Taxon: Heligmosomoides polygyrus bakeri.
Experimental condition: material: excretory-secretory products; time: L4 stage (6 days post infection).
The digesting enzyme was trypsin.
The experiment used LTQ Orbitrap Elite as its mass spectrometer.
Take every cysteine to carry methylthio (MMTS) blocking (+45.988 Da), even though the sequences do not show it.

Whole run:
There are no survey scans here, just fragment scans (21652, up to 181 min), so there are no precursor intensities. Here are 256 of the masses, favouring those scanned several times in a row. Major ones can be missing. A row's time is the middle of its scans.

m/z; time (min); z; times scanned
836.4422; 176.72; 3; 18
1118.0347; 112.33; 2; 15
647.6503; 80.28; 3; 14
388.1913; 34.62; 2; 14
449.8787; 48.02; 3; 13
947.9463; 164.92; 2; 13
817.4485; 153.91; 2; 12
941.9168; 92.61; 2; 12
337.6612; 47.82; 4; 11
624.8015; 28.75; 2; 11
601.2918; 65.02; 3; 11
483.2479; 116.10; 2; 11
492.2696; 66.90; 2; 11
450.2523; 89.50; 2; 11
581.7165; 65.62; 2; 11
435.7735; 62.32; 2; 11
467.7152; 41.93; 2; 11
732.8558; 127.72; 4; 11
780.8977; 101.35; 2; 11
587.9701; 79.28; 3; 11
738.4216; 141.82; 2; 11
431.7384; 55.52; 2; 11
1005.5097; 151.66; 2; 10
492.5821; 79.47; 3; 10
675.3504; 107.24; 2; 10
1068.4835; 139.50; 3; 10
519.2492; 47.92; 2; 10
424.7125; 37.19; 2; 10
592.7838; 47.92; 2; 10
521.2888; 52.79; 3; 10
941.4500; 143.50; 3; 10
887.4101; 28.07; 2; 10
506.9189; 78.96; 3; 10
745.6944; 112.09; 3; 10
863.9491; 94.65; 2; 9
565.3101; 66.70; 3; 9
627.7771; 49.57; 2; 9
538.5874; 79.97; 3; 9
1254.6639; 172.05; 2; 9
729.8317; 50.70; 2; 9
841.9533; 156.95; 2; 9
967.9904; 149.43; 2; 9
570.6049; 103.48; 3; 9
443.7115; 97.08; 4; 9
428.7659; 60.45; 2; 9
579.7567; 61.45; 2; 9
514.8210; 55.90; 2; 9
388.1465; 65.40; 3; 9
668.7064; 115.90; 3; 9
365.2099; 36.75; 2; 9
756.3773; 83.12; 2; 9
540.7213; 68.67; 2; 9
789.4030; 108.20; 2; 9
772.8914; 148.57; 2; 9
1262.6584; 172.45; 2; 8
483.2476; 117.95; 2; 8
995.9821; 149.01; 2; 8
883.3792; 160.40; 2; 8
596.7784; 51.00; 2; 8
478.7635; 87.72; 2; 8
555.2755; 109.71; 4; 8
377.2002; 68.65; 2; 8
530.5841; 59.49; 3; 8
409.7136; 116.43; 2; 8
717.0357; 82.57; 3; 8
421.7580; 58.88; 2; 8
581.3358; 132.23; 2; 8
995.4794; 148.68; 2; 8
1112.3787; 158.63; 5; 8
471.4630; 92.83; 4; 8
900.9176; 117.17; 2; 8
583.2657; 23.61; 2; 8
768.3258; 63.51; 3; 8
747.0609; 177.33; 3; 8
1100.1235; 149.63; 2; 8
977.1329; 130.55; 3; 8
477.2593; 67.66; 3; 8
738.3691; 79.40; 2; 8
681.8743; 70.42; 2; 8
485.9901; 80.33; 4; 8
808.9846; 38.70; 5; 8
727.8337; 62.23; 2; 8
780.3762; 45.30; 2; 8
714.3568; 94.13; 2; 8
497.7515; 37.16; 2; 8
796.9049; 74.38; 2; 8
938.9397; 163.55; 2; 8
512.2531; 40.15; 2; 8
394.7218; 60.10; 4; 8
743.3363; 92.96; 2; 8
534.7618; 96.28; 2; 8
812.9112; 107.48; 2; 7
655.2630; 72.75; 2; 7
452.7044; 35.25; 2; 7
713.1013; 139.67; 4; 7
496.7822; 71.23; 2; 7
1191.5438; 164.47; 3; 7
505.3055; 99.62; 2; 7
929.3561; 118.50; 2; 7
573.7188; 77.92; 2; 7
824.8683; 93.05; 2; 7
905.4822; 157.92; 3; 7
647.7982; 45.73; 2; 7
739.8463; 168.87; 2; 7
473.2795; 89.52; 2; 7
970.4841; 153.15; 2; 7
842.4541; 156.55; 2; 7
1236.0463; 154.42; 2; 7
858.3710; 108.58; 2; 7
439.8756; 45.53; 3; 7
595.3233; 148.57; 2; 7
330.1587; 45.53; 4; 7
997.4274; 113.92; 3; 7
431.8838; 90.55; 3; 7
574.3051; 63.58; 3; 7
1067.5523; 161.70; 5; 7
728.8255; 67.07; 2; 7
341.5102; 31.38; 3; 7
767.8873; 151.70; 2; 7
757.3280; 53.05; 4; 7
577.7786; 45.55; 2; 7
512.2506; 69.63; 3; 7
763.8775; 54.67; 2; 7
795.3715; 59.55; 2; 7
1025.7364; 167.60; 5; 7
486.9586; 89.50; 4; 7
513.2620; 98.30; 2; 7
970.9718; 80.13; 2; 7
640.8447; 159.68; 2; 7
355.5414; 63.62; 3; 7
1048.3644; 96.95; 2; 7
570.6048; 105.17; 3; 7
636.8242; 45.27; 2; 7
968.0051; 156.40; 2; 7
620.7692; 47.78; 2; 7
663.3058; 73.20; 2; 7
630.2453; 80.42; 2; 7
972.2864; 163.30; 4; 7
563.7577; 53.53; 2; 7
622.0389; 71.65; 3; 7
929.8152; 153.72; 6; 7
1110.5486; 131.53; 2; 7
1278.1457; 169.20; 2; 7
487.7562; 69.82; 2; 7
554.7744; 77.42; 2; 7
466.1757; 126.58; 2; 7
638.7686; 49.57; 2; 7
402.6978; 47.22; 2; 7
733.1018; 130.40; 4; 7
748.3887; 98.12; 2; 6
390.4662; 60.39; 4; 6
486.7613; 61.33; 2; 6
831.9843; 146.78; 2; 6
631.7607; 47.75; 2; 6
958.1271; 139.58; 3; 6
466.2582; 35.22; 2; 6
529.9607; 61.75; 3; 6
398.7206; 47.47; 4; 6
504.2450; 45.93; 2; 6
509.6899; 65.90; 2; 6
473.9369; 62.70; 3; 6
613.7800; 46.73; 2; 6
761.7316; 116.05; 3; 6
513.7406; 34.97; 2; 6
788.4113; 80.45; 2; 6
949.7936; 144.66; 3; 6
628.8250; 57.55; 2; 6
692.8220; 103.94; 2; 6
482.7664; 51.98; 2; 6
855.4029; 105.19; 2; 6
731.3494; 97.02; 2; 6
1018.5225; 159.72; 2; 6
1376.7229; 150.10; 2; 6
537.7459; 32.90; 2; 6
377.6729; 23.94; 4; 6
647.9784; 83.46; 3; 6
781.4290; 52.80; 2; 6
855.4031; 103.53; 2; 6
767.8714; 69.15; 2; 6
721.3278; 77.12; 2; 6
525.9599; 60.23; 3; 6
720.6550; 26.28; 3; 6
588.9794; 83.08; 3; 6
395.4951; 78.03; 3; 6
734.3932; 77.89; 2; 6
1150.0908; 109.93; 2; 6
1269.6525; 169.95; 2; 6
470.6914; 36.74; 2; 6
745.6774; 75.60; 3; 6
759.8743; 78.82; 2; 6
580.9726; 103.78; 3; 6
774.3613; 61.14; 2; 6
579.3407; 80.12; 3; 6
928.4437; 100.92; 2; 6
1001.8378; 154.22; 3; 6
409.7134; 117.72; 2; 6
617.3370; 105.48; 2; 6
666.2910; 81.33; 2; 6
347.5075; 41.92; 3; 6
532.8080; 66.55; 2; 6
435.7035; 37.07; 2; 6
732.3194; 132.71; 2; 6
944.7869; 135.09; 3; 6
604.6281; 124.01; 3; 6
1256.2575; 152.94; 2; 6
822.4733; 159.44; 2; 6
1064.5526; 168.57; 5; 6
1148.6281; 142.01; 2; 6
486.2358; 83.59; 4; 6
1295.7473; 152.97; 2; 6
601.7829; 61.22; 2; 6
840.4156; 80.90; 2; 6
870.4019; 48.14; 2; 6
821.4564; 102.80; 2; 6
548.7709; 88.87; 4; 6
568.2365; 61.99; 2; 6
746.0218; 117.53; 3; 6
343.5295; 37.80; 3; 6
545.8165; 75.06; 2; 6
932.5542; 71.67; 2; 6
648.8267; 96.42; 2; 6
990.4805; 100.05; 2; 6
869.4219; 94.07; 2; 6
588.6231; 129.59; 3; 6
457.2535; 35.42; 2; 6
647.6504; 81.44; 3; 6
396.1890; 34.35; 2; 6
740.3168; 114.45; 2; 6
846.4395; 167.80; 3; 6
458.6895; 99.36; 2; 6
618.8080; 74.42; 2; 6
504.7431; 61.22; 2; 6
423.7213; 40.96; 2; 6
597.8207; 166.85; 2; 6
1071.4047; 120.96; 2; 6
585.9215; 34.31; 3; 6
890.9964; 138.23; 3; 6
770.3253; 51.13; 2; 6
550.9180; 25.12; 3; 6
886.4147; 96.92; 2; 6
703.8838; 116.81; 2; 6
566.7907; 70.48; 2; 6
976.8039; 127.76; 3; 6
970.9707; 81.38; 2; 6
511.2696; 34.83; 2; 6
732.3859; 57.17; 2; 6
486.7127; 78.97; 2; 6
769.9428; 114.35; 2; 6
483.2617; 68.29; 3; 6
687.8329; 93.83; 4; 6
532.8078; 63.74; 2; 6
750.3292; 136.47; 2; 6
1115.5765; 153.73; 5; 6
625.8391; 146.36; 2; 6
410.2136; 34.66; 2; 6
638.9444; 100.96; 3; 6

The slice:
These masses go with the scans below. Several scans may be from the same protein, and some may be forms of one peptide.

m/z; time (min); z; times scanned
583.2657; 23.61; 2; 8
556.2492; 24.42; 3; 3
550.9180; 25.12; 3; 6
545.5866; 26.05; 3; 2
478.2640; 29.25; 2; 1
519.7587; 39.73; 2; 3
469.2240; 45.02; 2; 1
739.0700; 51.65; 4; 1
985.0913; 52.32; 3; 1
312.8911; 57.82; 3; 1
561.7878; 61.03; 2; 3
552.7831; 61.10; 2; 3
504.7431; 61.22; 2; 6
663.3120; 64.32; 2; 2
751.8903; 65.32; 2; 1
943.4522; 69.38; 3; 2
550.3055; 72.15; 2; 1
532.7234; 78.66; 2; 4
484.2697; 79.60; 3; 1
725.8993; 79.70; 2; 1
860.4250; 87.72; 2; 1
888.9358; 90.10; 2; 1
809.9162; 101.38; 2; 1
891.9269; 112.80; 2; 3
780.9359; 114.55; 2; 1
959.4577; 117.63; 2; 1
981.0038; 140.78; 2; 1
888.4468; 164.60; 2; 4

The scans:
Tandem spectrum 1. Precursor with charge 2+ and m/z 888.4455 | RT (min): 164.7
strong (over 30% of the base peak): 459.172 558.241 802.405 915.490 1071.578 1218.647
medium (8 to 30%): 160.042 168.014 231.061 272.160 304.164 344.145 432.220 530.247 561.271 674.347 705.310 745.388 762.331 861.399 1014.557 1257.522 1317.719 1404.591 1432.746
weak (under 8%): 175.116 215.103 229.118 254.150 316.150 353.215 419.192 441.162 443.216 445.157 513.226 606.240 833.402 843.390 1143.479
Ion assignments: 175.116 y(1); 304.164 y(2); 432.220 y(3); 674.347 y(5); 745.388 y(6); 802.405 y(7); 915.490 y(8); 1014.557 y(9); 1071.578 y(10); 1218.647 y(11); 1317.719 y(12); 1432.746 y(13); 231.061 b(2); 344.145 b(3); 459.172 b(4); 558.241 b(5); 705.310 b(6); 762.331 b(7); 861.399 b(8); 441.162 b(4)-H2O; 843.390 b(8)-H2O; 316.150 a(3); 530.247 a(5); 833.402 a(8); 215.103 DV internal; 229.118 DL internal; 419.192 DVFG internal; 443.216 DLDV internal
Assignment: DDLDVFGVIGALEQER (confidence 99%)
Protein: Peptidase_M13_N domain-containing protein (HPBE_LOCUS7969, A0A3P7XJ53)

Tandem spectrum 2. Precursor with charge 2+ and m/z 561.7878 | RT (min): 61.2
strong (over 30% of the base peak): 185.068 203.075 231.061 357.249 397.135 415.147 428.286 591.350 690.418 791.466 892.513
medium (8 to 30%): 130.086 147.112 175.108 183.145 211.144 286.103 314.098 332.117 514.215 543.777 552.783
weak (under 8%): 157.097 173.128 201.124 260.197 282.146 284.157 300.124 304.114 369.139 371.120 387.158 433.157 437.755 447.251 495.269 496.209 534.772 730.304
Ion assignments: 147.112 y(1); 260.197 y(2); 357.249 y(3); 428.286 y(4); 591.350 y(5); 690.418 y(6); 791.466 y(7); 892.513 y(8); 231.061 b(2); 433.157 b(4); 130.086 y(1)-NH3; 437.755 y(8)-H2O++; 495.269 y(9)-H2O++; 314.098 b(3)-H2O; 415.147 b(4)-H2O; 514.215 b(5)-H2O; 304.114 a(3); 552.783 parent-H2O++; 173.128 TV-CO internal; 201.124 TV internal; 211.144 PI internal
Assignment: DDTTVYAPIK (confidence 99%)
Protein: Col_cuticle_N domain-containing protein (HPBE_LOCUS9890, A0A183FQ99)

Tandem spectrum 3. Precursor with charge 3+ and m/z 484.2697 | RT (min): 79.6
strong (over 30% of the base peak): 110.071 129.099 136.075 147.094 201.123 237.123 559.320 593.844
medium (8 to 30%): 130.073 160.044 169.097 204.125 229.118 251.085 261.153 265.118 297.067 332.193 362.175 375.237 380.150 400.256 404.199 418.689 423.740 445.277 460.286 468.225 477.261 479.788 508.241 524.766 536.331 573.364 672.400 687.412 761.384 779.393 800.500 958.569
Ion assignments: none
Assignment: no confident match

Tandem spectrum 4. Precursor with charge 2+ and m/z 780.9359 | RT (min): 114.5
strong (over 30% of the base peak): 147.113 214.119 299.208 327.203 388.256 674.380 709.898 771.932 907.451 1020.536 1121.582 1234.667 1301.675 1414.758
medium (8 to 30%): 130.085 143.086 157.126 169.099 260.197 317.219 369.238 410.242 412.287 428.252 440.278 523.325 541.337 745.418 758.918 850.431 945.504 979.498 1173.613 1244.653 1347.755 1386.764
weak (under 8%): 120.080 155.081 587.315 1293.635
Ion assignments: 147.113 y(1); 260.197 y(2); 317.219 y(3); 388.256 y(4); 850.431 y(8); 907.451 y(9); 1020.536 y(10); 1121.582 y(11); 1234.667 y(12); 1347.755 y(13); 674.380 y(13)++; 709.898 y(14)++; 745.418 y(15)++; 214.119 b(3); 327.203 b(4); 541.337 b(6); 945.504 b(10); 1173.613 b(12); 1244.653 b(13); 1301.675 b(14); 1414.758 b(15); 130.085 y(1)-NH3; 299.208 y(3)-H2O; 523.325 b(6)-H2O; 1386.764 a(15); 771.932 parent-H2O++; 155.081 GP internal
Assignment: AAAILTLGPDVEAGLK with a sodium ion in place of a proton (+21.982 Da) (unlocalised) (confidence 90%)
Protein: Lipocln_cytosolic_FA-bd_dom domain-containing protein (HPBE_LOCUS12866, A0A183FWN1)

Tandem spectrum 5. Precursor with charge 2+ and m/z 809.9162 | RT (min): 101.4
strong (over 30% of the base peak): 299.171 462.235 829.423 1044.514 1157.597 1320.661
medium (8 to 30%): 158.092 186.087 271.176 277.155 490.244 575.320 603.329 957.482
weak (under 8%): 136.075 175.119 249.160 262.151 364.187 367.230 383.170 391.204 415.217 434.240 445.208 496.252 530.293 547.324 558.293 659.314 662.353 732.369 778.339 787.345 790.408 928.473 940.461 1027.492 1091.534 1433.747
Ion assignments: 175.119 y(1); 262.151 y(2); 490.244 y(4); 603.329 y(5); 732.369 y(6); 829.423 y(7); 415.217 y(7)++; 957.482 y(8); 1044.514 y(9); 1157.597 y(10); 1320.661 y(11); 1433.747 y(12); 186.087 b(2); 299.171 b(3); 462.235 b(4); 575.320 b(5); 662.353 b(6); 790.408 b(7); 940.461 y(8)-NH3; 1027.492 y(9)-NH3; 445.208 b(4)-NH3; 558.293 b(5)-NH3; 158.092 a(2); 271.176 a(3); 434.240 a(4); 547.324 a(5); 249.160 LY-CO internal; 277.155 LY internal; 364.187 YLS internal; 136.075 immonium Y
Assignment: NALYLSQPELPMSR (confidence 99%)
Protein: Peptidase_M13_N domain-containing protein (HPBE_LOCUS7969, A0A3P7XJ53)

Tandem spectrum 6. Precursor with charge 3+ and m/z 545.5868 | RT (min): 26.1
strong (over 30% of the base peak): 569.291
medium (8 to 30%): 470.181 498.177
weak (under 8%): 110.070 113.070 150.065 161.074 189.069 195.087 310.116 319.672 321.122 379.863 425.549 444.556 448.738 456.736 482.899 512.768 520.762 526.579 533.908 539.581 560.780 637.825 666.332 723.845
Ion assignments: 448.738 y(9)++; 512.768 y(11)++; 569.291 y(12)++; 637.825 y(13)++; 666.332 y(14)++; 444.556 y(14)+++; 723.845 y(15)++; 482.899 y(15)+++; 526.579 y(16)+++; 189.069 b(2); 498.177 b(5); 319.672 y(6)-NH3++; 560.780 y(12)-NH3++; 161.074 a(2); 470.181 a(5); 539.581 parent-H2O+++; 195.087 GH internal; 310.116 DGH internal; 110.070 immonium H
Assignment: GMDGHP[Oxidation]GAP[Oxidation]GAP[Oxidation]GRPGR (confidence 10%); else GMDGHP[Oxidation]GAP[Oxidation]GAPGRP[Oxidation]GR (confidence 10%); else GMDGHP[Oxidation]GAPGAP[Oxidation]GRP[Oxidation]GR (confidence 10%); else other (confidence 70%)
Localization is not certain.
Protein: Col_cuticle_N domain-containing protein (HPBE_LOCUS9890, A0A183FQ99), if the peptide is right

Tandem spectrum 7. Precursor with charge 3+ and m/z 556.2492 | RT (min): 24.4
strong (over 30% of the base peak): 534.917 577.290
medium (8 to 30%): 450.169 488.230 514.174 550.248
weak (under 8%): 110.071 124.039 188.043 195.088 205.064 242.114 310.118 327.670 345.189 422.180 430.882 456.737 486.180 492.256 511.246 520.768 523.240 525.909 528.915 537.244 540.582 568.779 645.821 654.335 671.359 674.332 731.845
Ion assignments: 345.189 y(3); 671.359 y(6); 456.737 y(9)++; 492.256 y(10)++; 520.768 y(11)++; 577.290 y(12)++; 645.821 y(13)++; 674.332 y(14)++; 731.845 y(15)++; 488.230 y(15)+++; 537.244 y(16)+++; 205.064 b(2); 514.174 b(5); 654.335 y(6)-NH3; 327.670 y(6)-NH3++; 568.779 y(12)-NH3++; 486.180 a(5); 534.917 parent-CH4SO+++; 550.248 parent-H2O+++; 195.088 GH internal; 242.114 P[Oxidation]GA internal; 310.118 DGH internal; 110.071 immonium H
Assignment: GM[Oxidation]DGHP[Oxidation]GAP[Oxidation]GAP[Oxidation]GRP[Oxidation]GR (confidence 75%); else other (confidence 25%)
Protein: Col_cuticle_N domain-containing protein (HPBE_LOCUS9890, A0A183FQ99), if the peptide is right

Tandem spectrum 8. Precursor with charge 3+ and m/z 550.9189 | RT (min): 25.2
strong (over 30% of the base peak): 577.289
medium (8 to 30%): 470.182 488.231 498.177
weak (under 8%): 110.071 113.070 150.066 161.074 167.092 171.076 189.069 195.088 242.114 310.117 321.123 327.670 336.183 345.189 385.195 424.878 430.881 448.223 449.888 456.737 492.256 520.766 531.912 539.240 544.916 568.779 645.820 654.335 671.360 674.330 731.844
Ion assignments: 345.189 y(3); 671.360 y(6); 336.183 y(6)++; 456.737 y(9)++; 492.256 y(10)++; 520.766 y(11)++; 577.289 y(12)++; 645.820 y(13)++; 674.330 y(14)++; 449.888 y(14)+++; 731.844 y(15)++; 488.231 y(15)+++; 531.912 y(16)+++; 189.069 b(2); 498.177 b(5); 654.335 y(6)-NH3; 327.670 y(6)-NH3++; 448.223 y(9)-NH3++; 568.779 y(12)-NH3++; 161.074 a(2); 470.182 a(5); 544.916 parent-H2O+++; 167.092 GH-CO internal; 171.076 P[Oxidation]G internal; 195.088 GH internal; 242.114 P[Oxidation]GA internal; 310.117 DGH internal; 110.071 immonium H
Assignment: GMDGHP[Oxidation]GAP[Oxidation]GAP[Oxidation]GRP[Oxidation]GR (confidence 75%); else other (confidence 25%)
Protein: Col_cuticle_N domain-containing protein (HPBE_LOCUS9890, A0A183FQ99), if the peptide is right

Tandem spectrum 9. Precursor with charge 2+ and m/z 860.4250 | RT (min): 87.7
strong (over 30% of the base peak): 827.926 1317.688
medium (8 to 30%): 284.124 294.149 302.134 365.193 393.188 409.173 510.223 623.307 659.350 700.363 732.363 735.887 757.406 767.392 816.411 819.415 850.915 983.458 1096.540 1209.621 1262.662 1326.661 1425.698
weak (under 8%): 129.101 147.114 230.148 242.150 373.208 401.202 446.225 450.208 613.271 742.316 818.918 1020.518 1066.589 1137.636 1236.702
Ion assignments: 147.114 y(1); 294.149 y(2); 409.173 y(3); 510.223 y(4); 623.307 y(5); 1326.661 y(11); 732.363 y(12)++; 816.411 y(14)++; 393.188 b(4); 450.208 b(5); 613.271 b(6); 742.316 b(7); 983.458 b(9); 1096.540 b(10); 1209.621 b(11); 1425.698 b(13); 129.101 y(1)-H2O; 230.148 y(2)-CH4SO; 446.225 y(4)-CH4SO; 1262.662 y(11)-CH4SO; 700.363 y(12)-CH4SO++; 365.193 a(4); 827.926 parent-CH4SO++; 850.915 parent-H2O++; 242.150 LQ internal
Assignment: SPAHGYELQILTDM[Oxidation]K as its M+1 isotope (confidence 99%)
Protein: Peptidase_M13_N domain-containing protein (HPBE_LOCUS7969, A0A3P7XJ53)

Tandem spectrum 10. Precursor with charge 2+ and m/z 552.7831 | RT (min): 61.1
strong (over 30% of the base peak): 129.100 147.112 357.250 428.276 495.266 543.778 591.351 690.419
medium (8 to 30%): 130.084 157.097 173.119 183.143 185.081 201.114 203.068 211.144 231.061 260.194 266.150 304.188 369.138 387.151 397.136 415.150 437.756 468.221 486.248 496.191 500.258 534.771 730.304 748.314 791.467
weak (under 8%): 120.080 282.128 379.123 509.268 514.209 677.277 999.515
Compared with scan 2, this peptide measures about 18.01 Da lighter. The peaks in common include scan 2's b(2), y(1), y(2), y(3), y(5), y(6) and y(7). Moved by the same mass: that scan's b(4) to 415.150.
Ion assignments: 147.112 y(1); 260.194 y(2); 357.250 y(3); 591.351 y(5); 690.419 y(6); 791.467 y(7); 437.756 y(8)++; 495.266 y(9)++; 231.061 b(2); 415.150 b(4); 514.209 b(5); 677.277 b(6); 748.314 b(7); 129.100 y(1)-H2O; 130.084 y(1)-NH3; 397.136 b(4)-H2O; 730.304 b(7)-H2O; 203.068 a(2); 387.151 a(4); 543.778 parent-H2O++; 211.144 PI internal
Assignment: DDT[Dehydrated]TVYAPIK (confidence 85%); else other (confidence 15%)
Protein: Col_cuticle_N domain-containing protein (HPBE_LOCUS9890, A0A183FQ99)

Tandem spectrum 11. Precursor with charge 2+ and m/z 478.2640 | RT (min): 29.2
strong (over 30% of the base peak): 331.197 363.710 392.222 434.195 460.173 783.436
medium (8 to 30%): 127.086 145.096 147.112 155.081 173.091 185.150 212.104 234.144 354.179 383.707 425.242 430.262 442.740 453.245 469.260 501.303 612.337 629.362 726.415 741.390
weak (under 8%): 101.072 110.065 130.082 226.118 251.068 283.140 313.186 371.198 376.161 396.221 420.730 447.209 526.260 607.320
Ion assignments: 147.112 y(1); 234.144 y(2); 331.197 y(3); 430.262 y(4); 501.303 y(5); 629.362 y(6); 726.415 y(7); 363.710 y(7)++; 783.436 y(8); 392.222 y(8)++; 442.740 y(9)++; 173.091 b(2); 526.260 b(6); 313.186 y(3)-H2O; 612.337 y(6)-NH3; 383.707 y(8)-NH3++; 155.081 b(2)-H2O; 212.104 b(3)-H2O; 607.320 b(7)-H2O; 145.096 a(2); 469.260 parent-H2O++; 226.118 PQ internal; 283.140 GPQ internal; 354.179 GPQA internal; 396.221 PQAV internal
Assignment: ATGPQAVPSK (confidence 99%)
Protein: Peptidase_M13_N domain-containing protein (HPBE_LOCUS7969, A0A3P7XJ53)

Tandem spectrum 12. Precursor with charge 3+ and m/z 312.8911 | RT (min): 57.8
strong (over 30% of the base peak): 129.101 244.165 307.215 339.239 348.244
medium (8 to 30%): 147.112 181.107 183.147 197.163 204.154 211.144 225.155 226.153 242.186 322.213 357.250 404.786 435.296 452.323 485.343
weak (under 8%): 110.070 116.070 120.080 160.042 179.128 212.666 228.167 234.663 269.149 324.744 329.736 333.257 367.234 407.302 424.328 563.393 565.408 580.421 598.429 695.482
Ion assignments: 147.112 y(1); 244.165 y(2); 357.250 y(3); 179.128 y(3)++; 485.343 y(4); 598.429 y(5); 695.482 y(6); 348.244 y(6)++; 404.786 y(7)++; 242.186 b(2); 339.239 b(3); 452.323 b(4); 580.421 b(5); 129.101 y(1)-H2O; 226.153 y(2)-H2O; 234.663 y(4)-NH3++; 322.213 b(3)-NH3; 435.296 b(4)-NH3; 563.393 b(5)-NH3; 424.328 a(4); 307.215 parent-NH3+++; 211.144 LP internal
Assignment: KLPIKIPK (confidence 99%)
Protein: Transthyretin-like family protein (HPBE_LOCUS26383, A0A183GUL4)

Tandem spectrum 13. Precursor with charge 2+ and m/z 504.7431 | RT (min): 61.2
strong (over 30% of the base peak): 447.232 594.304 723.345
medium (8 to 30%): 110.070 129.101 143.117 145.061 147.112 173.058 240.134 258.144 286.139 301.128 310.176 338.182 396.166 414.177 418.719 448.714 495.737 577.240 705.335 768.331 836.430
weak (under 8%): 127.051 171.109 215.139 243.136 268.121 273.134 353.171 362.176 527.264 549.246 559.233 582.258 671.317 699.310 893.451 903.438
Ion assignments: 147.112 y(1); 310.176 y(2); 447.232 y(3); 594.304 y(4); 723.345 y(5); 362.176 y(5)++; 836.430 y(6); 418.719 y(6)++; 893.451 y(7); 173.058 b(2); 286.139 b(3); 699.310 b(6); 129.101 y(1)-H2O; 705.335 y(5)-H2O; 353.171 y(5)-H2O++; 145.061 a(2); 258.144 a(3); 671.317 a(6); 495.737 parent-H2O++; 273.134 HY-CO internal; 301.128 HY internal; 396.166 EFH-H2O internal; 414.177 EFH internal; 527.264 IEFH internal; 577.240 EFHY internal; 110.070 immonium H
Assignment: DGIEFHYK (confidence 99%)
Protein: Lipocln_cytosolic_FA-bd_dom domain-containing protein (HPBE_LOCUS12866, A0A183FWN1)

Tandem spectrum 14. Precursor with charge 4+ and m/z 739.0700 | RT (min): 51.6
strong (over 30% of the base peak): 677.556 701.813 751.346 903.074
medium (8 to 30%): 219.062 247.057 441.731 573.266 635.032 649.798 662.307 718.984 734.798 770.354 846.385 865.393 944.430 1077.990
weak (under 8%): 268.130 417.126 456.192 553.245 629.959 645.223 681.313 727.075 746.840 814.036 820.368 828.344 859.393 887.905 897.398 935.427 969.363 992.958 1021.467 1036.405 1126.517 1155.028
Ion assignments: 441.731 y(9)++; 649.798 y(13)++; 746.840 y(15)++; 859.393 y(17)++; 573.266 y(17)+++; 887.905 y(18)++; 944.430 y(19)++; 629.959 y(19)+++; 992.958 y(20)++; 662.307 y(20)+++; 1021.467 y(21)++; 681.313 y(21)+++; 1077.990 y(22)++; 1126.517 y(23)++; 751.346 y(23)+++; 1155.028 y(24)++; 770.354 y(24)+++; 814.036 y(25)+++; 846.385 y(26)+++; 865.393 y(27)+++; 903.074 y(28)+++; 677.556 y(28)++++; 935.427 y(29)+++; 247.057 b(2); 417.126 b(4); 645.223 b(6); 969.363 b(10); 828.344 b(17)++; 1036.405 b(21)++; 219.062 a(2); 268.130 PP[Oxidation]G internal; 456.192 P[Oxidation]GPMG internal; 553.245 PP[Oxidation]GPMG internal
Assignment: CPP[Oxidation]GPMGPP[Oxidation]GPP[Oxidation]GPQGHP[Oxidation]GMDGRP[Oxidation]GGP[Oxidation]GPR (confidence 55%); else CPP[Oxidation]GPMGPP[Oxidation]GPP[Oxidation]GPQGHPGM[Oxidation]DGRP[Oxidation]GGP[Oxidation]GPR (confidence 10%); else other (confidence 35%)
Localization is not certain.
Protein: Col_cuticle_N domain-containing protein (HPBE_LOCUS9890, A0A183FQ99), if the peptide is right

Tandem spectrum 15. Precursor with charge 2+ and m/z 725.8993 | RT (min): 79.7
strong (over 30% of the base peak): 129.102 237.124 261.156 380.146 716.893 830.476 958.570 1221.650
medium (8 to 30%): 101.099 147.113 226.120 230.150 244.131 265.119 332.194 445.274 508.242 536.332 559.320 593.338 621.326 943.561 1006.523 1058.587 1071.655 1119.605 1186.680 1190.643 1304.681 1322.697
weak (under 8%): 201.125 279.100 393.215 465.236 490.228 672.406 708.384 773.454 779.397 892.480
Ion assignments: 147.113 y(1); 261.156 y(2); 332.194 y(3); 445.274 y(4); 559.320 y(5); 672.406 y(6); 773.454 y(7); 830.476 y(8); 943.561 y(9); 1058.587 y(10); 1221.650 y(11); 1322.697 y(12); 230.150 b(2); 393.215 b(3); 508.242 b(4); 621.326 b(5); 779.397 b(7); 892.480 b(8); 1006.523 b(9); 1119.605 b(10); 1190.643 b(11); 1304.681 b(12); 129.102 y(1)-H2O; 244.131 y(2)-NH3; 490.228 b(4)-H2O; 716.893 parent-H2O++; 237.124 TY-CO internal; 265.119 TY internal; 279.100 YD internal; 380.146 TYD internal
Assignment: KTYDIGTLNLANK (confidence 99%)
Protein: Transthyretin-like family protein (HPBE_LOCUS26383, A0A183GUL4)

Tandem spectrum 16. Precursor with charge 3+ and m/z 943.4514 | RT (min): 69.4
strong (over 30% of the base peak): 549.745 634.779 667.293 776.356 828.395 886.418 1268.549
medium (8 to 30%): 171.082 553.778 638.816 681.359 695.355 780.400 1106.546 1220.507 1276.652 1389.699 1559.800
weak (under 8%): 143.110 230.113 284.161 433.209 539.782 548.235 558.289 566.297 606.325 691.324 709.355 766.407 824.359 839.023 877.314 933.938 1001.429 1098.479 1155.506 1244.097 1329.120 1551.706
Ion assignments: none
Assignment: none found

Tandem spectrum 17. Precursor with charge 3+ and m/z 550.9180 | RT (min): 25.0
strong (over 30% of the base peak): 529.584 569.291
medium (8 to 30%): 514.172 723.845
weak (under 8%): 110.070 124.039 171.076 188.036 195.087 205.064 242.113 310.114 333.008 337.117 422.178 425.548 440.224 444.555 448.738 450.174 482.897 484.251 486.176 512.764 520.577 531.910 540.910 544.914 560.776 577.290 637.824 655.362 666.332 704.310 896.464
Ion assignments: 655.362 y(6); 896.464 y(9); 448.738 y(9)++; 484.251 y(10)++; 512.764 y(11)++; 569.291 y(12)++; 637.824 y(13)++; 666.332 y(14)++; 444.555 y(14)+++; 723.845 y(15)++; 482.897 y(15)+++; 531.910 y(16)+++; 205.064 b(2); 514.172 b(5); 440.224 y(9)-NH3++; 560.776 y(12)-NH3++; 450.174 b(5)-CH4SO; 486.176 a(5); 529.584 parent-CH4SO+++; 544.914 parent-H2O+++; 171.076 P[Oxidation]G internal; 195.087 GH internal; 242.113 P[Oxidation]GA internal; 310.114 DGH internal; 110.070 immonium H
Assignment: GM[Oxidation]DGHP[Oxidation]GAP[Oxidation]GAP[Oxidation]GRPGR (confidence 35%); else GM[Oxidation]DGHP[Oxidation]GAP[Oxidation]GAPGRP[Oxidation]GR (confidence 35%); else other (confidence 30%)
Localization is not certain.
Protein: Col_cuticle_N domain-containing protein (HPBE_LOCUS9890, A0A183FQ99), if the peptide is right

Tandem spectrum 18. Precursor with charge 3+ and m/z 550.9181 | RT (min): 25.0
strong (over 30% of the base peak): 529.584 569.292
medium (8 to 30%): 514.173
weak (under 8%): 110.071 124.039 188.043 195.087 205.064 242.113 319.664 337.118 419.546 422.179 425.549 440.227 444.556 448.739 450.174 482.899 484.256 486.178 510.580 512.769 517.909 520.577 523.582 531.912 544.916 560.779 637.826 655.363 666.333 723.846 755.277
Ion assignments: 655.363 y(6); 448.739 y(9)++; 484.256 y(10)++; 512.769 y(11)++; 569.292 y(12)++; 637.826 y(13)++; 666.333 y(14)++; 444.556 y(14)+++; 723.846 y(15)++; 482.899 y(15)+++; 531.912 y(16)+++; 205.064 b(2); 514.173 b(5); 755.277 b(8); 440.227 y(9)-NH3++; 560.779 y(12)-NH3++; 450.174 b(5)-CH4SO; 486.178 a(5); 529.584 parent-CH4SO+++; 544.916 parent-H2O+++; 195.087 GH internal; 242.113 P[Oxidation]GA internal; 110.071 immonium H
Assignment: GM[Oxidation]DGHP[Oxidation]GAP[Oxidation]GAP[Oxidation]GRPGR (confidence 35%); else GM[Oxidation]DGHP[Oxidation]GAP[Oxidation]GAPGRP[Oxidation]GR (confidence 35%); else other (confidence 30%)
Localization is not certain.
Protein: Col_cuticle_N domain-containing protein (HPBE_LOCUS9890, A0A183FQ99), if the peptide is right

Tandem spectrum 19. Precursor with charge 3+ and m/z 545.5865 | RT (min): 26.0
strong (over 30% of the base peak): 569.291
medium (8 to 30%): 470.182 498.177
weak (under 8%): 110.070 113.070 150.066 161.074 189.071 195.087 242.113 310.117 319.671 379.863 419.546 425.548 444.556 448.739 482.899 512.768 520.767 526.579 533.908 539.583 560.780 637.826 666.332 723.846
Ion assignments: 448.739 y(9)++; 512.768 y(11)++; 569.291 y(12)++; 637.826 y(13)++; 666.332 y(14)++; 444.556 y(14)+++; 723.846 y(15)++; 482.899 y(15)+++; 526.579 y(16)+++; 189.071 b(2); 498.177 b(5); 319.671 y(6)-NH3++; 560.780 y(12)-NH3++; 161.074 a(2); 470.182 a(5); 539.583 parent-H2O+++; 195.087 GH internal; 242.113 P[Oxidation]GA internal; 310.117 DGH internal; 110.070 immonium H
Assignment: GMDGHP[Oxidation]GAP[Oxidation]GAP[Oxidation]GRPGR (confidence 15%); else GMDGHP[Oxidation]GAP[Oxidation]GAPGRP[Oxidation]GR (confidence 15%); else GMDGHP[Oxidation]GAPGAP[Oxidation]GRP[Oxidation]GR (confidence 10%); else other (confidence 60%)
Localization is not certain.
Protein: Col_cuticle_N domain-containing protein (HPBE_LOCUS9890, A0A183FQ99), if the peptide is right

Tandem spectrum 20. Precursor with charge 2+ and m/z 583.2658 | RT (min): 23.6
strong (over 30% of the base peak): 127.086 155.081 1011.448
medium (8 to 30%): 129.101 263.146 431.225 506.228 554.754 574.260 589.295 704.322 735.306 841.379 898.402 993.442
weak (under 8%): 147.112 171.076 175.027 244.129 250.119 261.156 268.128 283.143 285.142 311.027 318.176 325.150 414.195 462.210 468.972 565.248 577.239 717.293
Ion assignments: 147.112 y(1); 261.156 y(2); 318.176 y(3); 431.225 y(4); 589.295 y(6); 704.322 y(7); 841.379 y(8); 898.402 y(9); 1011.448 y(10); 506.228 y(10)++; 554.754 y(11)++; 155.081 b(2); 268.128 b(3); 325.150 b(4); 462.210 b(5); 577.239 b(6); 735.306 b(8); 129.101 y(1)-H2O; 244.129 y(2)-NH3; 414.195 y(4)-NH3; 993.442 y(10)-H2O; 250.119 b(3)-H2O; 717.293 b(8)-H2O; 127.086 a(2); 574.260 parent-H2O++; 171.076 P[Oxidation]G internal
Assignment: GPP[Oxidation]GHDGTP[Oxidation]GNK (confidence 90%)
Protein: Col_cuticle_N domain-containing protein (HPBE_LOCUS9890, A0A183FQ99)

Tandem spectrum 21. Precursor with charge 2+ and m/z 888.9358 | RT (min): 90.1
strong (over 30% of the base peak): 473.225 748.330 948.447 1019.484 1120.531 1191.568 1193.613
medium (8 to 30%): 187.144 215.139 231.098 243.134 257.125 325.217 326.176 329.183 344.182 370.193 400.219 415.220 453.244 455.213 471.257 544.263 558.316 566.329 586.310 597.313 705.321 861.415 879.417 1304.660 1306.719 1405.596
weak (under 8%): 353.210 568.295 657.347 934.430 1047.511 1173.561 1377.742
Ion assignments: 748.330 y(6); 861.415 y(7); 948.447 y(8); 1019.484 y(9); 1120.531 y(10); 1191.568 y(11); 1304.660 y(12); 243.134 b(2); 344.182 b(3); 473.225 b(4); 586.310 b(5); 657.347 b(6); 1173.561 y(11)-H2O; 455.213 b(4)-H2O; 568.295 b(5)-H2O; 215.139 a(2); 558.316 a(5); 231.098 ET internal; 415.220 TEIA internal
Assignment: LETEIATASLPESEMR (confidence 99%)
Protein: Peptidase_M13_N domain-containing protein (HPBE_LOCUS7969, A0A3P7XJ53)

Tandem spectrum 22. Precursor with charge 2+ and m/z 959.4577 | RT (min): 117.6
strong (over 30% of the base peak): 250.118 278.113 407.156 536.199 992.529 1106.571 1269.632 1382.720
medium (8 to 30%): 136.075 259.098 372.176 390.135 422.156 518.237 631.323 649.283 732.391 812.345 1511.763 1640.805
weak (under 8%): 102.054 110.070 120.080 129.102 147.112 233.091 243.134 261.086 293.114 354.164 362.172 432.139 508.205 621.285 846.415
Ion assignments: 147.112 y(1); 992.529 y(8); 1106.571 y(9); 1269.632 y(10); 1382.720 y(11); 1511.763 y(12); 1640.805 y(13); 278.113 b(2); 407.156 b(3); 536.199 b(4); 649.283 b(5); 812.345 b(6); 129.102 y(1)-H2O; 261.086 b(2)-NH3; 250.118 a(2); 508.205 a(4); 621.285 a(5); 243.134 EL internal; 293.114 YE internal; 354.164 EEL-H2O internal; 362.172 PYT internal; 372.176 EEL internal; 422.156 YEE internal; 102.054 immonium E; 136.075 immonium Y
Assignment: NYEELYNPYTLEELK (confidence 99%)
Protein: Peptidase_M13_N domain-containing protein (HPBE_LOCUS7969, A0A3P7XJ53)

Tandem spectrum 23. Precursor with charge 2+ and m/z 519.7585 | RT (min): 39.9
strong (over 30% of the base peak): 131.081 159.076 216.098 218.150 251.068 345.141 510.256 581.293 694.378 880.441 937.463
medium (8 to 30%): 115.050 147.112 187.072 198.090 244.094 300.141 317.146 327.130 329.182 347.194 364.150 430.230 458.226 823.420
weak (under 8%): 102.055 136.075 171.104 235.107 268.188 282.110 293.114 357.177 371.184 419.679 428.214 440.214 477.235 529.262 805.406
Ion assignments: none
Assignment: not identified

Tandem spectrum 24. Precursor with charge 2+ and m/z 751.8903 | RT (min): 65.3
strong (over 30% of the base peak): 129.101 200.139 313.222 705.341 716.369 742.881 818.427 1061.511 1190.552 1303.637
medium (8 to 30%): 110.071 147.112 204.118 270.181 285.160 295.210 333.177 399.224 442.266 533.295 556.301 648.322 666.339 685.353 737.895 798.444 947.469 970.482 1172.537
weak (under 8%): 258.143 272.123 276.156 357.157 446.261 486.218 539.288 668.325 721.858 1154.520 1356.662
Ion assignments: 147.112 y(1); 276.156 y(2); 333.177 y(3); 446.261 y(4); 533.295 y(5); 648.322 y(6); 705.341 y(7); 818.427 y(8); 947.469 y(9); 1061.511 y(10); 1190.552 y(11); 1303.637 y(12); 716.369 y(13)++; 200.139 b(2); 313.222 b(3); 442.266 b(4); 685.353 b(6); 798.444 b(7); 970.482 b(9); 1356.662 b(13); 129.101 y(1)-H2O; 258.143 y(2)-H2O; 1172.537 y(11)-H2O; 295.210 b(3)-H2O; 539.288 b(5)-NH3; 668.325 b(6)-NH3; 742.881 parent-H2O++; 486.218 IENE internal
Assignment: AKIENELGDSLGEK (confidence 99%)
Protein: Lipocln_cytosolic_FA-bd_dom domain-containing protein (HPBE_LOCUS12866, A0A183FWN1)

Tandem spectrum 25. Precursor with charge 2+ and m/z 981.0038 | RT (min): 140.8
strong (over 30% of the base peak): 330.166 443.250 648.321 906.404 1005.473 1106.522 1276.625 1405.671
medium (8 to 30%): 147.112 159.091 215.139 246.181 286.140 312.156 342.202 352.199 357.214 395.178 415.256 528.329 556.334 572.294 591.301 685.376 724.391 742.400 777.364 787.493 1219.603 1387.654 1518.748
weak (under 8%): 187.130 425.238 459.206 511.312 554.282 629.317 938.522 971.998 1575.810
Ion assignments: 147.112 y(1); 246.181 y(2); 395.178 y(3); 591.301 y(5); 648.321 y(6); 777.364 y(7); 906.404 y(8); 1005.473 y(9); 1106.522 y(10); 1219.603 y(11); 1276.625 y(12); 1405.671 y(13); 1518.748 y(14); 215.139 b(2); 330.166 b(3); 443.250 b(4); 556.334 b(5); 685.376 b(6); 742.400 b(7); 1387.654 y(13)-H2O; 312.156 b(3)-H2O; 425.238 b(4)-H2O; 724.391 b(7)-H2O; 938.522 b(9)-H2O; 415.256 a(4); 971.998 parent-H2O++; 342.202 DLL internal; 459.206 TVEE internal
Assignment: LTDLLEGLTVEEGPVCVK (confidence 99%)
Protein: Aha1_N domain-containing protein (HPBE_LOCUS21579, A0A183GGI3)

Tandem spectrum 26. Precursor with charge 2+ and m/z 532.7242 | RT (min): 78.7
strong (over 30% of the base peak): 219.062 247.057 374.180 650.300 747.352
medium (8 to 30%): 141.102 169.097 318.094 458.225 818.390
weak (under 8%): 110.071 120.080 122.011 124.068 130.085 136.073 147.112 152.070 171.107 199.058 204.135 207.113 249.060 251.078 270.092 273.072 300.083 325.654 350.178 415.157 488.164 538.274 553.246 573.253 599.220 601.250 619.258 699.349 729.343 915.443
Ion assignments: 147.112 y(1); 553.246 y(5); 650.300 y(6); 325.654 y(6)++; 747.352 y(7); 374.180 y(7)++; 818.390 y(8); 915.443 y(9); 458.225 y(9)++; 247.057 b(2); 318.094 b(3); 130.085 y(1)-NH3; 729.343 y(7)-H2O; 300.083 b(3)-H2O; 122.011 a(1); 219.062 a(2); 141.102 PA-CO internal; 169.097 PA internal; 488.164 PPSGC internal; 601.250 PPSGCI internal
Assignment: CPAPPSGCIK (confidence 99%)
Protein: Col_cuticle_N domain-containing protein (HPBE_LOCUS9890, A0A183FQ99)

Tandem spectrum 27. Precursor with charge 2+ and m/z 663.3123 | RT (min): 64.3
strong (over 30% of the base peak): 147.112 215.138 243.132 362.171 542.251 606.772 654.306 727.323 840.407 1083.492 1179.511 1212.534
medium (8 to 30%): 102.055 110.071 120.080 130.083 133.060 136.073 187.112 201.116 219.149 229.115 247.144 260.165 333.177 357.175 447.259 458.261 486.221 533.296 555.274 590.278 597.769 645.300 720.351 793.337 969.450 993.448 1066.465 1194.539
Against scan 24, this peptide measures about 177.16 Da lighter. The peaks in common include scan 24's y(1), y(3) and y(5). Moved by the same mass: that scan's b(9) to 793.337 (b(7) here), b(13) to 1179.511 (b(11) here).
Ion assignments: 147.112 y(1); 333.177 y(3); 533.296 y(5); 727.323 y(7); 840.407 y(8); 969.450 y(9); 1083.492 y(10); 542.251 y(10)++; 1212.534 y(11); 606.772 y(11)++; 243.132 b(2); 357.175 b(3); 486.221 b(4); 793.337 b(7); 993.448 b(9); 1179.511 b(11); 1066.465 y(10)-NH3; 1194.539 y(11)-H2O; 597.769 y(11)-H2O++; 215.138 a(2); 654.306 parent-H2O++; 102.055 immonium E
Assignment: IENELGDSLGEK with a sodium ion in place of a proton (+21.982 Da) (unlocalised) (confidence 90%)
Protein: Lipocln_cytosolic_FA-bd_dom domain-containing protein (HPBE_LOCUS12866, A0A183FWN1)

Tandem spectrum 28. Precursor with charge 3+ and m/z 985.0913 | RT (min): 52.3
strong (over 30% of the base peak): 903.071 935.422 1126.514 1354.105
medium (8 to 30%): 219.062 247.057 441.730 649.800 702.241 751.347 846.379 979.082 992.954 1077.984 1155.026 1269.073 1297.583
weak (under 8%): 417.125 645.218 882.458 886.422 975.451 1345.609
Ion assignments: 882.458 y(9); 441.730 y(9)++; 649.800 y(13)++; 992.954 y(20)++; 1077.984 y(22)++; 1126.514 y(23)++; 1155.026 y(24)++; 1269.073 y(26)++; 1297.583 y(27)++; 1354.105 y(28)++; 903.071 y(28)+++; 247.057 b(2); 417.125 b(4); 645.218 b(6); 702.241 b(7); 935.422 y(19)-H2O++; 219.062 a(2); 979.082 parent-H2O+++
Assignment: CPP[Oxidation]GPMGPP[Oxidation]GPP[Oxidation]GPQGHPGM[Oxidation]DGRP[Oxidation]GGP[Oxidation]GPR (confidence 20%); else CPP[Oxidation]GPMGPP[Oxidation]GP[Oxidation]PGPQGHP[Oxidation]GMDGRP[Oxidation]GGP[Oxidation]GPR (confidence 10%); else other (confidence 70%)
Localization is not certain.
Protein: Col_cuticle_N domain-containing protein (HPBE_LOCUS9890, A0A183FQ99), if the peptide is right

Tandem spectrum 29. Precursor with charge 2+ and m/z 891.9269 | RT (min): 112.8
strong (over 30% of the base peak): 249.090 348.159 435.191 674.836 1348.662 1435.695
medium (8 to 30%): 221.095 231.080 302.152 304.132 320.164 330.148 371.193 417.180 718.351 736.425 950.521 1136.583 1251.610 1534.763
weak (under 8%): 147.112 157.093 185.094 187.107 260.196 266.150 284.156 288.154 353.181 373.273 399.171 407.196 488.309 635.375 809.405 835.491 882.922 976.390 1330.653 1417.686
Ion assignments: 147.112 y(1); 260.196 y(2); 488.309 y(4); 635.375 y(5); 736.425 y(6); 835.491 y(7); 950.521 y(8); 1136.583 y(10); 1251.610 y(11); 1348.662 y(12); 674.836 y(12)++; 1435.695 y(13); 718.351 y(13)++; 1534.763 y(14); 249.090 b(2); 348.159 b(3); 435.191 b(4); 1330.653 y(12)-H2O; 1417.686 y(13)-H2O; 809.405 y(15)-H2O++; 231.080 b(2)-H2O; 330.148 b(3)-H2O; 371.193 b(4)-CH4SO; 417.180 b(4)-H2O; 221.095 a(2); 320.164 a(3); 407.196 a(4); 882.922 parent-H2O++; 187.107 VS internal; 288.154 TVS internal
Assignment: M[Oxidation]TVSPDGEDVTFDLLK (confidence 99%)
Protein: Lipocln_cytosolic_FA-bd_dom domain-containing protein (HPBE_LOCUS12866, A0A183FWN1)

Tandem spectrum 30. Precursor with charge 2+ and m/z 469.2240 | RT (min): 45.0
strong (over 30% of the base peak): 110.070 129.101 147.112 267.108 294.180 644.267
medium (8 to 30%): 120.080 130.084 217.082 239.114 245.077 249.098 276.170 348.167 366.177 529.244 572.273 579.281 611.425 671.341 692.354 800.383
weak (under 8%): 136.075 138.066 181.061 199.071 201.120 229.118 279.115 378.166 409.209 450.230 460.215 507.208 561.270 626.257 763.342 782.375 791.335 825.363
Ion assignments: 147.112 y(1); 294.180 y(2); 409.209 y(3); 529.244 b(4); 644.267 b(5); 791.335 b(6); 129.101 y(1)-H2O; 130.084 y(1)-NH3; 276.170 y(2)-H2O; 626.257 b(5)-H2O; 763.342 a(6); 460.215 parent-H2O++; 229.118 VE internal; 120.080 immonium F
Assignment: NVEWDFK (confidence 70%); else other (confidence 30%)
Protein: Aha1_N domain-containing protein (HPBE_LOCUS21579, A0A183GGI3), if the peptide is right

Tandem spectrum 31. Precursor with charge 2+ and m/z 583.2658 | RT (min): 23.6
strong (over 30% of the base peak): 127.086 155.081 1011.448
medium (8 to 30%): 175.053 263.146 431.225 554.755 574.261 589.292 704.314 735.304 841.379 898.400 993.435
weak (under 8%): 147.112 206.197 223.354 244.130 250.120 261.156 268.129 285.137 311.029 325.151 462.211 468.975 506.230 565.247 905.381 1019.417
Same precursor as scan 20 and at about the same time. Shared peaks include that scan's y(4), y(6), y(7), y(8), y(9), y(10), y(10)++ and y(11)++.
Ion assignments: 147.112 y(1); 261.156 y(2); 431.225 y(4); 589.292 y(6); 704.314 y(7); 841.379 y(8); 898.400 y(9); 1011.448 y(10); 506.230 y(10)++; 554.755 y(11)++; 155.081 b(2); 268.129 b(3); 325.151 b(4); 462.211 b(5); 735.304 b(8); 905.381 b(10); 1019.417 b(11); 244.130 y(2)-NH3; 993.435 y(10)-H2O; 250.120 b(3)-H2O; 127.086 a(2); 574.261 parent-H2O++
Assignment: GPP[Oxidation]GHDGTP[Oxidation]GNK (confidence 75%); else other (confidence 25%)
Protein: Col_cuticle_N domain-containing protein (HPBE_LOCUS9890, A0A183FQ99), if the peptide is right

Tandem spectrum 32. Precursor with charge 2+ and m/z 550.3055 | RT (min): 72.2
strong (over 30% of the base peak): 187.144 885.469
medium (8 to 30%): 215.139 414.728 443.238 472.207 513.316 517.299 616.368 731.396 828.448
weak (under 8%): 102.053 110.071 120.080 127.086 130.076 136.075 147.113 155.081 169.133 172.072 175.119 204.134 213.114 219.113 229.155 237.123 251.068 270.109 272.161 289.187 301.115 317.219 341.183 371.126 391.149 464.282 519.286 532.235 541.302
Ion assignments: 147.113 y(1); 317.219 y(3); 517.299 y(5); 616.368 y(6); 731.396 y(7); 828.448 y(8); 414.728 y(8)++; 885.469 y(9); 443.238 y(9)++; 215.139 b(2); 272.161 b(3); 187.144 a(2); 541.302 parent-H2O++; 127.086 GP-CO internal; 155.081 GP internal; 270.109 GPD internal
Assignment: TLGPDVEAGLK (confidence 99%)
Protein: Lipocln_cytosolic_FA-bd_dom domain-containing protein (HPBE_LOCUS12866, A0A183FWN1)

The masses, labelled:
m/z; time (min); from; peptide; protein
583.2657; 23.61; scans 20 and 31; GPP[Oxidation]GHDGTP[Oxidation]GNK; Col_cuticle_N domain-containing protein (A0A183FQ99)
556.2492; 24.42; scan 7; GM[Oxidation]DGHP[Oxidation]GAP[Oxidation]GAP[Oxidation]GRP[Oxidation]GR (uncertain); Col_cuticle_N domain-containing protein (A0A183FQ99), if the peptide is right
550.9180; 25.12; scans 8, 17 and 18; GMDGHP[Oxidation]GAP[Oxidation]GAP[Oxidation]GRP[Oxidation]GR (uncertain); Col_cuticle_N domain-containing protein (A0A183FQ99), if the peptide is right
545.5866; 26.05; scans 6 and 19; GMDGHP[Oxidation]GAP[Oxidation]GAP[Oxidation]GRPGR (only a guess); Col_cuticle_N domain-containing protein (A0A183FQ99), if the peptide is right
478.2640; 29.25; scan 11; ATGPQAVPSK; Peptidase_M13_N domain-containing protein (A0A3P7XJ53)
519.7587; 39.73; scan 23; not assigned; -
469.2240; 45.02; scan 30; NVEWDFK (uncertain); Aha1_N domain-containing protein (A0A183GGI3), if the peptide is right
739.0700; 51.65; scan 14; CPP[Oxidation]GPMGPP[Oxidation]GPP[Oxidation]GPQGHP[Oxidation]GMDGRP[Oxidation]GGP[Oxidation]GPR (uncertain); Col_cuticle_N domain-containing protein (A0A183FQ99), if the peptide is right
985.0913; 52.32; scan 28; CPP[Oxidation]GPMGPP[Oxidation]GPP[Oxidation]GPQGHPGM[Oxidation]DGRP[Oxidation]GGP[Oxidation]GPR (only a guess); Col_cuticle_N domain-containing protein (A0A183FQ99), if the peptide is right
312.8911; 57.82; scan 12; KLPIKIPK; Transthyretin-like family protein (A0A183GUL4)
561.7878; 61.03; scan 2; DDTTVYAPIK; Col_cuticle_N domain-containing protein (A0A183FQ99)
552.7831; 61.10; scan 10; DDT[Dehydrated]TVYAPIK; Col_cuticle_N domain-containing protein (A0A183FQ99)
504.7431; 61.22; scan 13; DGIEFHYK; Lipocln_cytosolic_FA-bd_dom domain-containing protein (A0A183FWN1)
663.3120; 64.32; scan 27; IENELGDSLGEK + a sodium ion in place of a proton (+21.982 Da) (site open); Lipocln_cytosolic_FA-bd_dom domain-containing protein (A0A183FWN1)
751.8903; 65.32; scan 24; AKIENELGDSLGEK; Lipocln_cytosolic_FA-bd_dom domain-containing protein (A0A183FWN1)
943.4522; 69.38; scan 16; not assigned; -
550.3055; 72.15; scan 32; TLGPDVEAGLK; Lipocln_cytosolic_FA-bd_dom domain-containing protein (A0A183FWN1)
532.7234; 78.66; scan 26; CPAPPSGCIK; Col_cuticle_N domain-containing protein (A0A183FQ99)
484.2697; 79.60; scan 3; not assigned; -
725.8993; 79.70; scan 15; KTYDIGTLNLANK; Transthyretin-like family protein (A0A183GUL4)
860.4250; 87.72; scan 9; SPAHGYELQILTDM[Oxidation]K as its M+1 isotope; Peptidase_M13_N domain-containing protein (A0A3P7XJ53)
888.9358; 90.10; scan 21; LETEIATASLPESEMR; Peptidase_M13_N domain-containing protein (A0A3P7XJ53)
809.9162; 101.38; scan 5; NALYLSQPELPMSR; Peptidase_M13_N domain-containing protein (A0A3P7XJ53)
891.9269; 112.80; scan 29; M[Oxidation]TVSPDGEDVTFDLLK; Lipocln_cytosolic_FA-bd_dom domain-containing protein (A0A183FWN1)
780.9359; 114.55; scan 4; AAAILTLGPDVEAGLK + a sodium ion in place of a proton (+21.982 Da) (site open); Lipocln_cytosolic_FA-bd_dom domain-containing protein (A0A183FWN1)
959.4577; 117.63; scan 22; NYEELYNPYTLEELK; Peptidase_M13_N domain-containing protein (A0A3P7XJ53)
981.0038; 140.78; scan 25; LTDLLEGLTVEEGPVCVK; Aha1_N domain-containing protein (A0A183GGI3)
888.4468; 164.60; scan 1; DDLDVFGVIGALEQER; Peptidase_M13_N domain-containing protein (A0A3P7XJ53)

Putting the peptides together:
- Scans 1, 5, 9, 11, 21 and 22: 6 peptides of Peptidase_M13_N domain-containing protein (HPBE_LOCUS7969, A0A3P7XJ53). These scans cover residues 109-118, 161-175, 190-205, 225-238 and 289-319 of its 531 residues.
- Scans 2, 10, 20 and 26: 3 peptides of Col_cuticle_N domain-containing protein (HPBE_LOCUS9890, A0A183FQ99). These scans cover residues 143-162 and 264-275 of its 310 residues. Scans 6, 7, 8, 14, 17, 18, 19, 28 and 31 may belong here too.
- Scans 4, 13, 24, 27, 29 and 32: 6 peptides of Lipocln_cytosolic_FA-bd_dom domain-containing protein (HPBE_LOCUS12866, A0A183FWN1). These scans cover residues 22-51, 57-72 and 76-83 of its 108 residues.
- Scans 12 and 15: 2 peptides of Transthyretin-like family protein (HPBE_LOCUS26383, A0A183GUL4). These scans cover residues 124-131 and 142-154 of its 164 residues.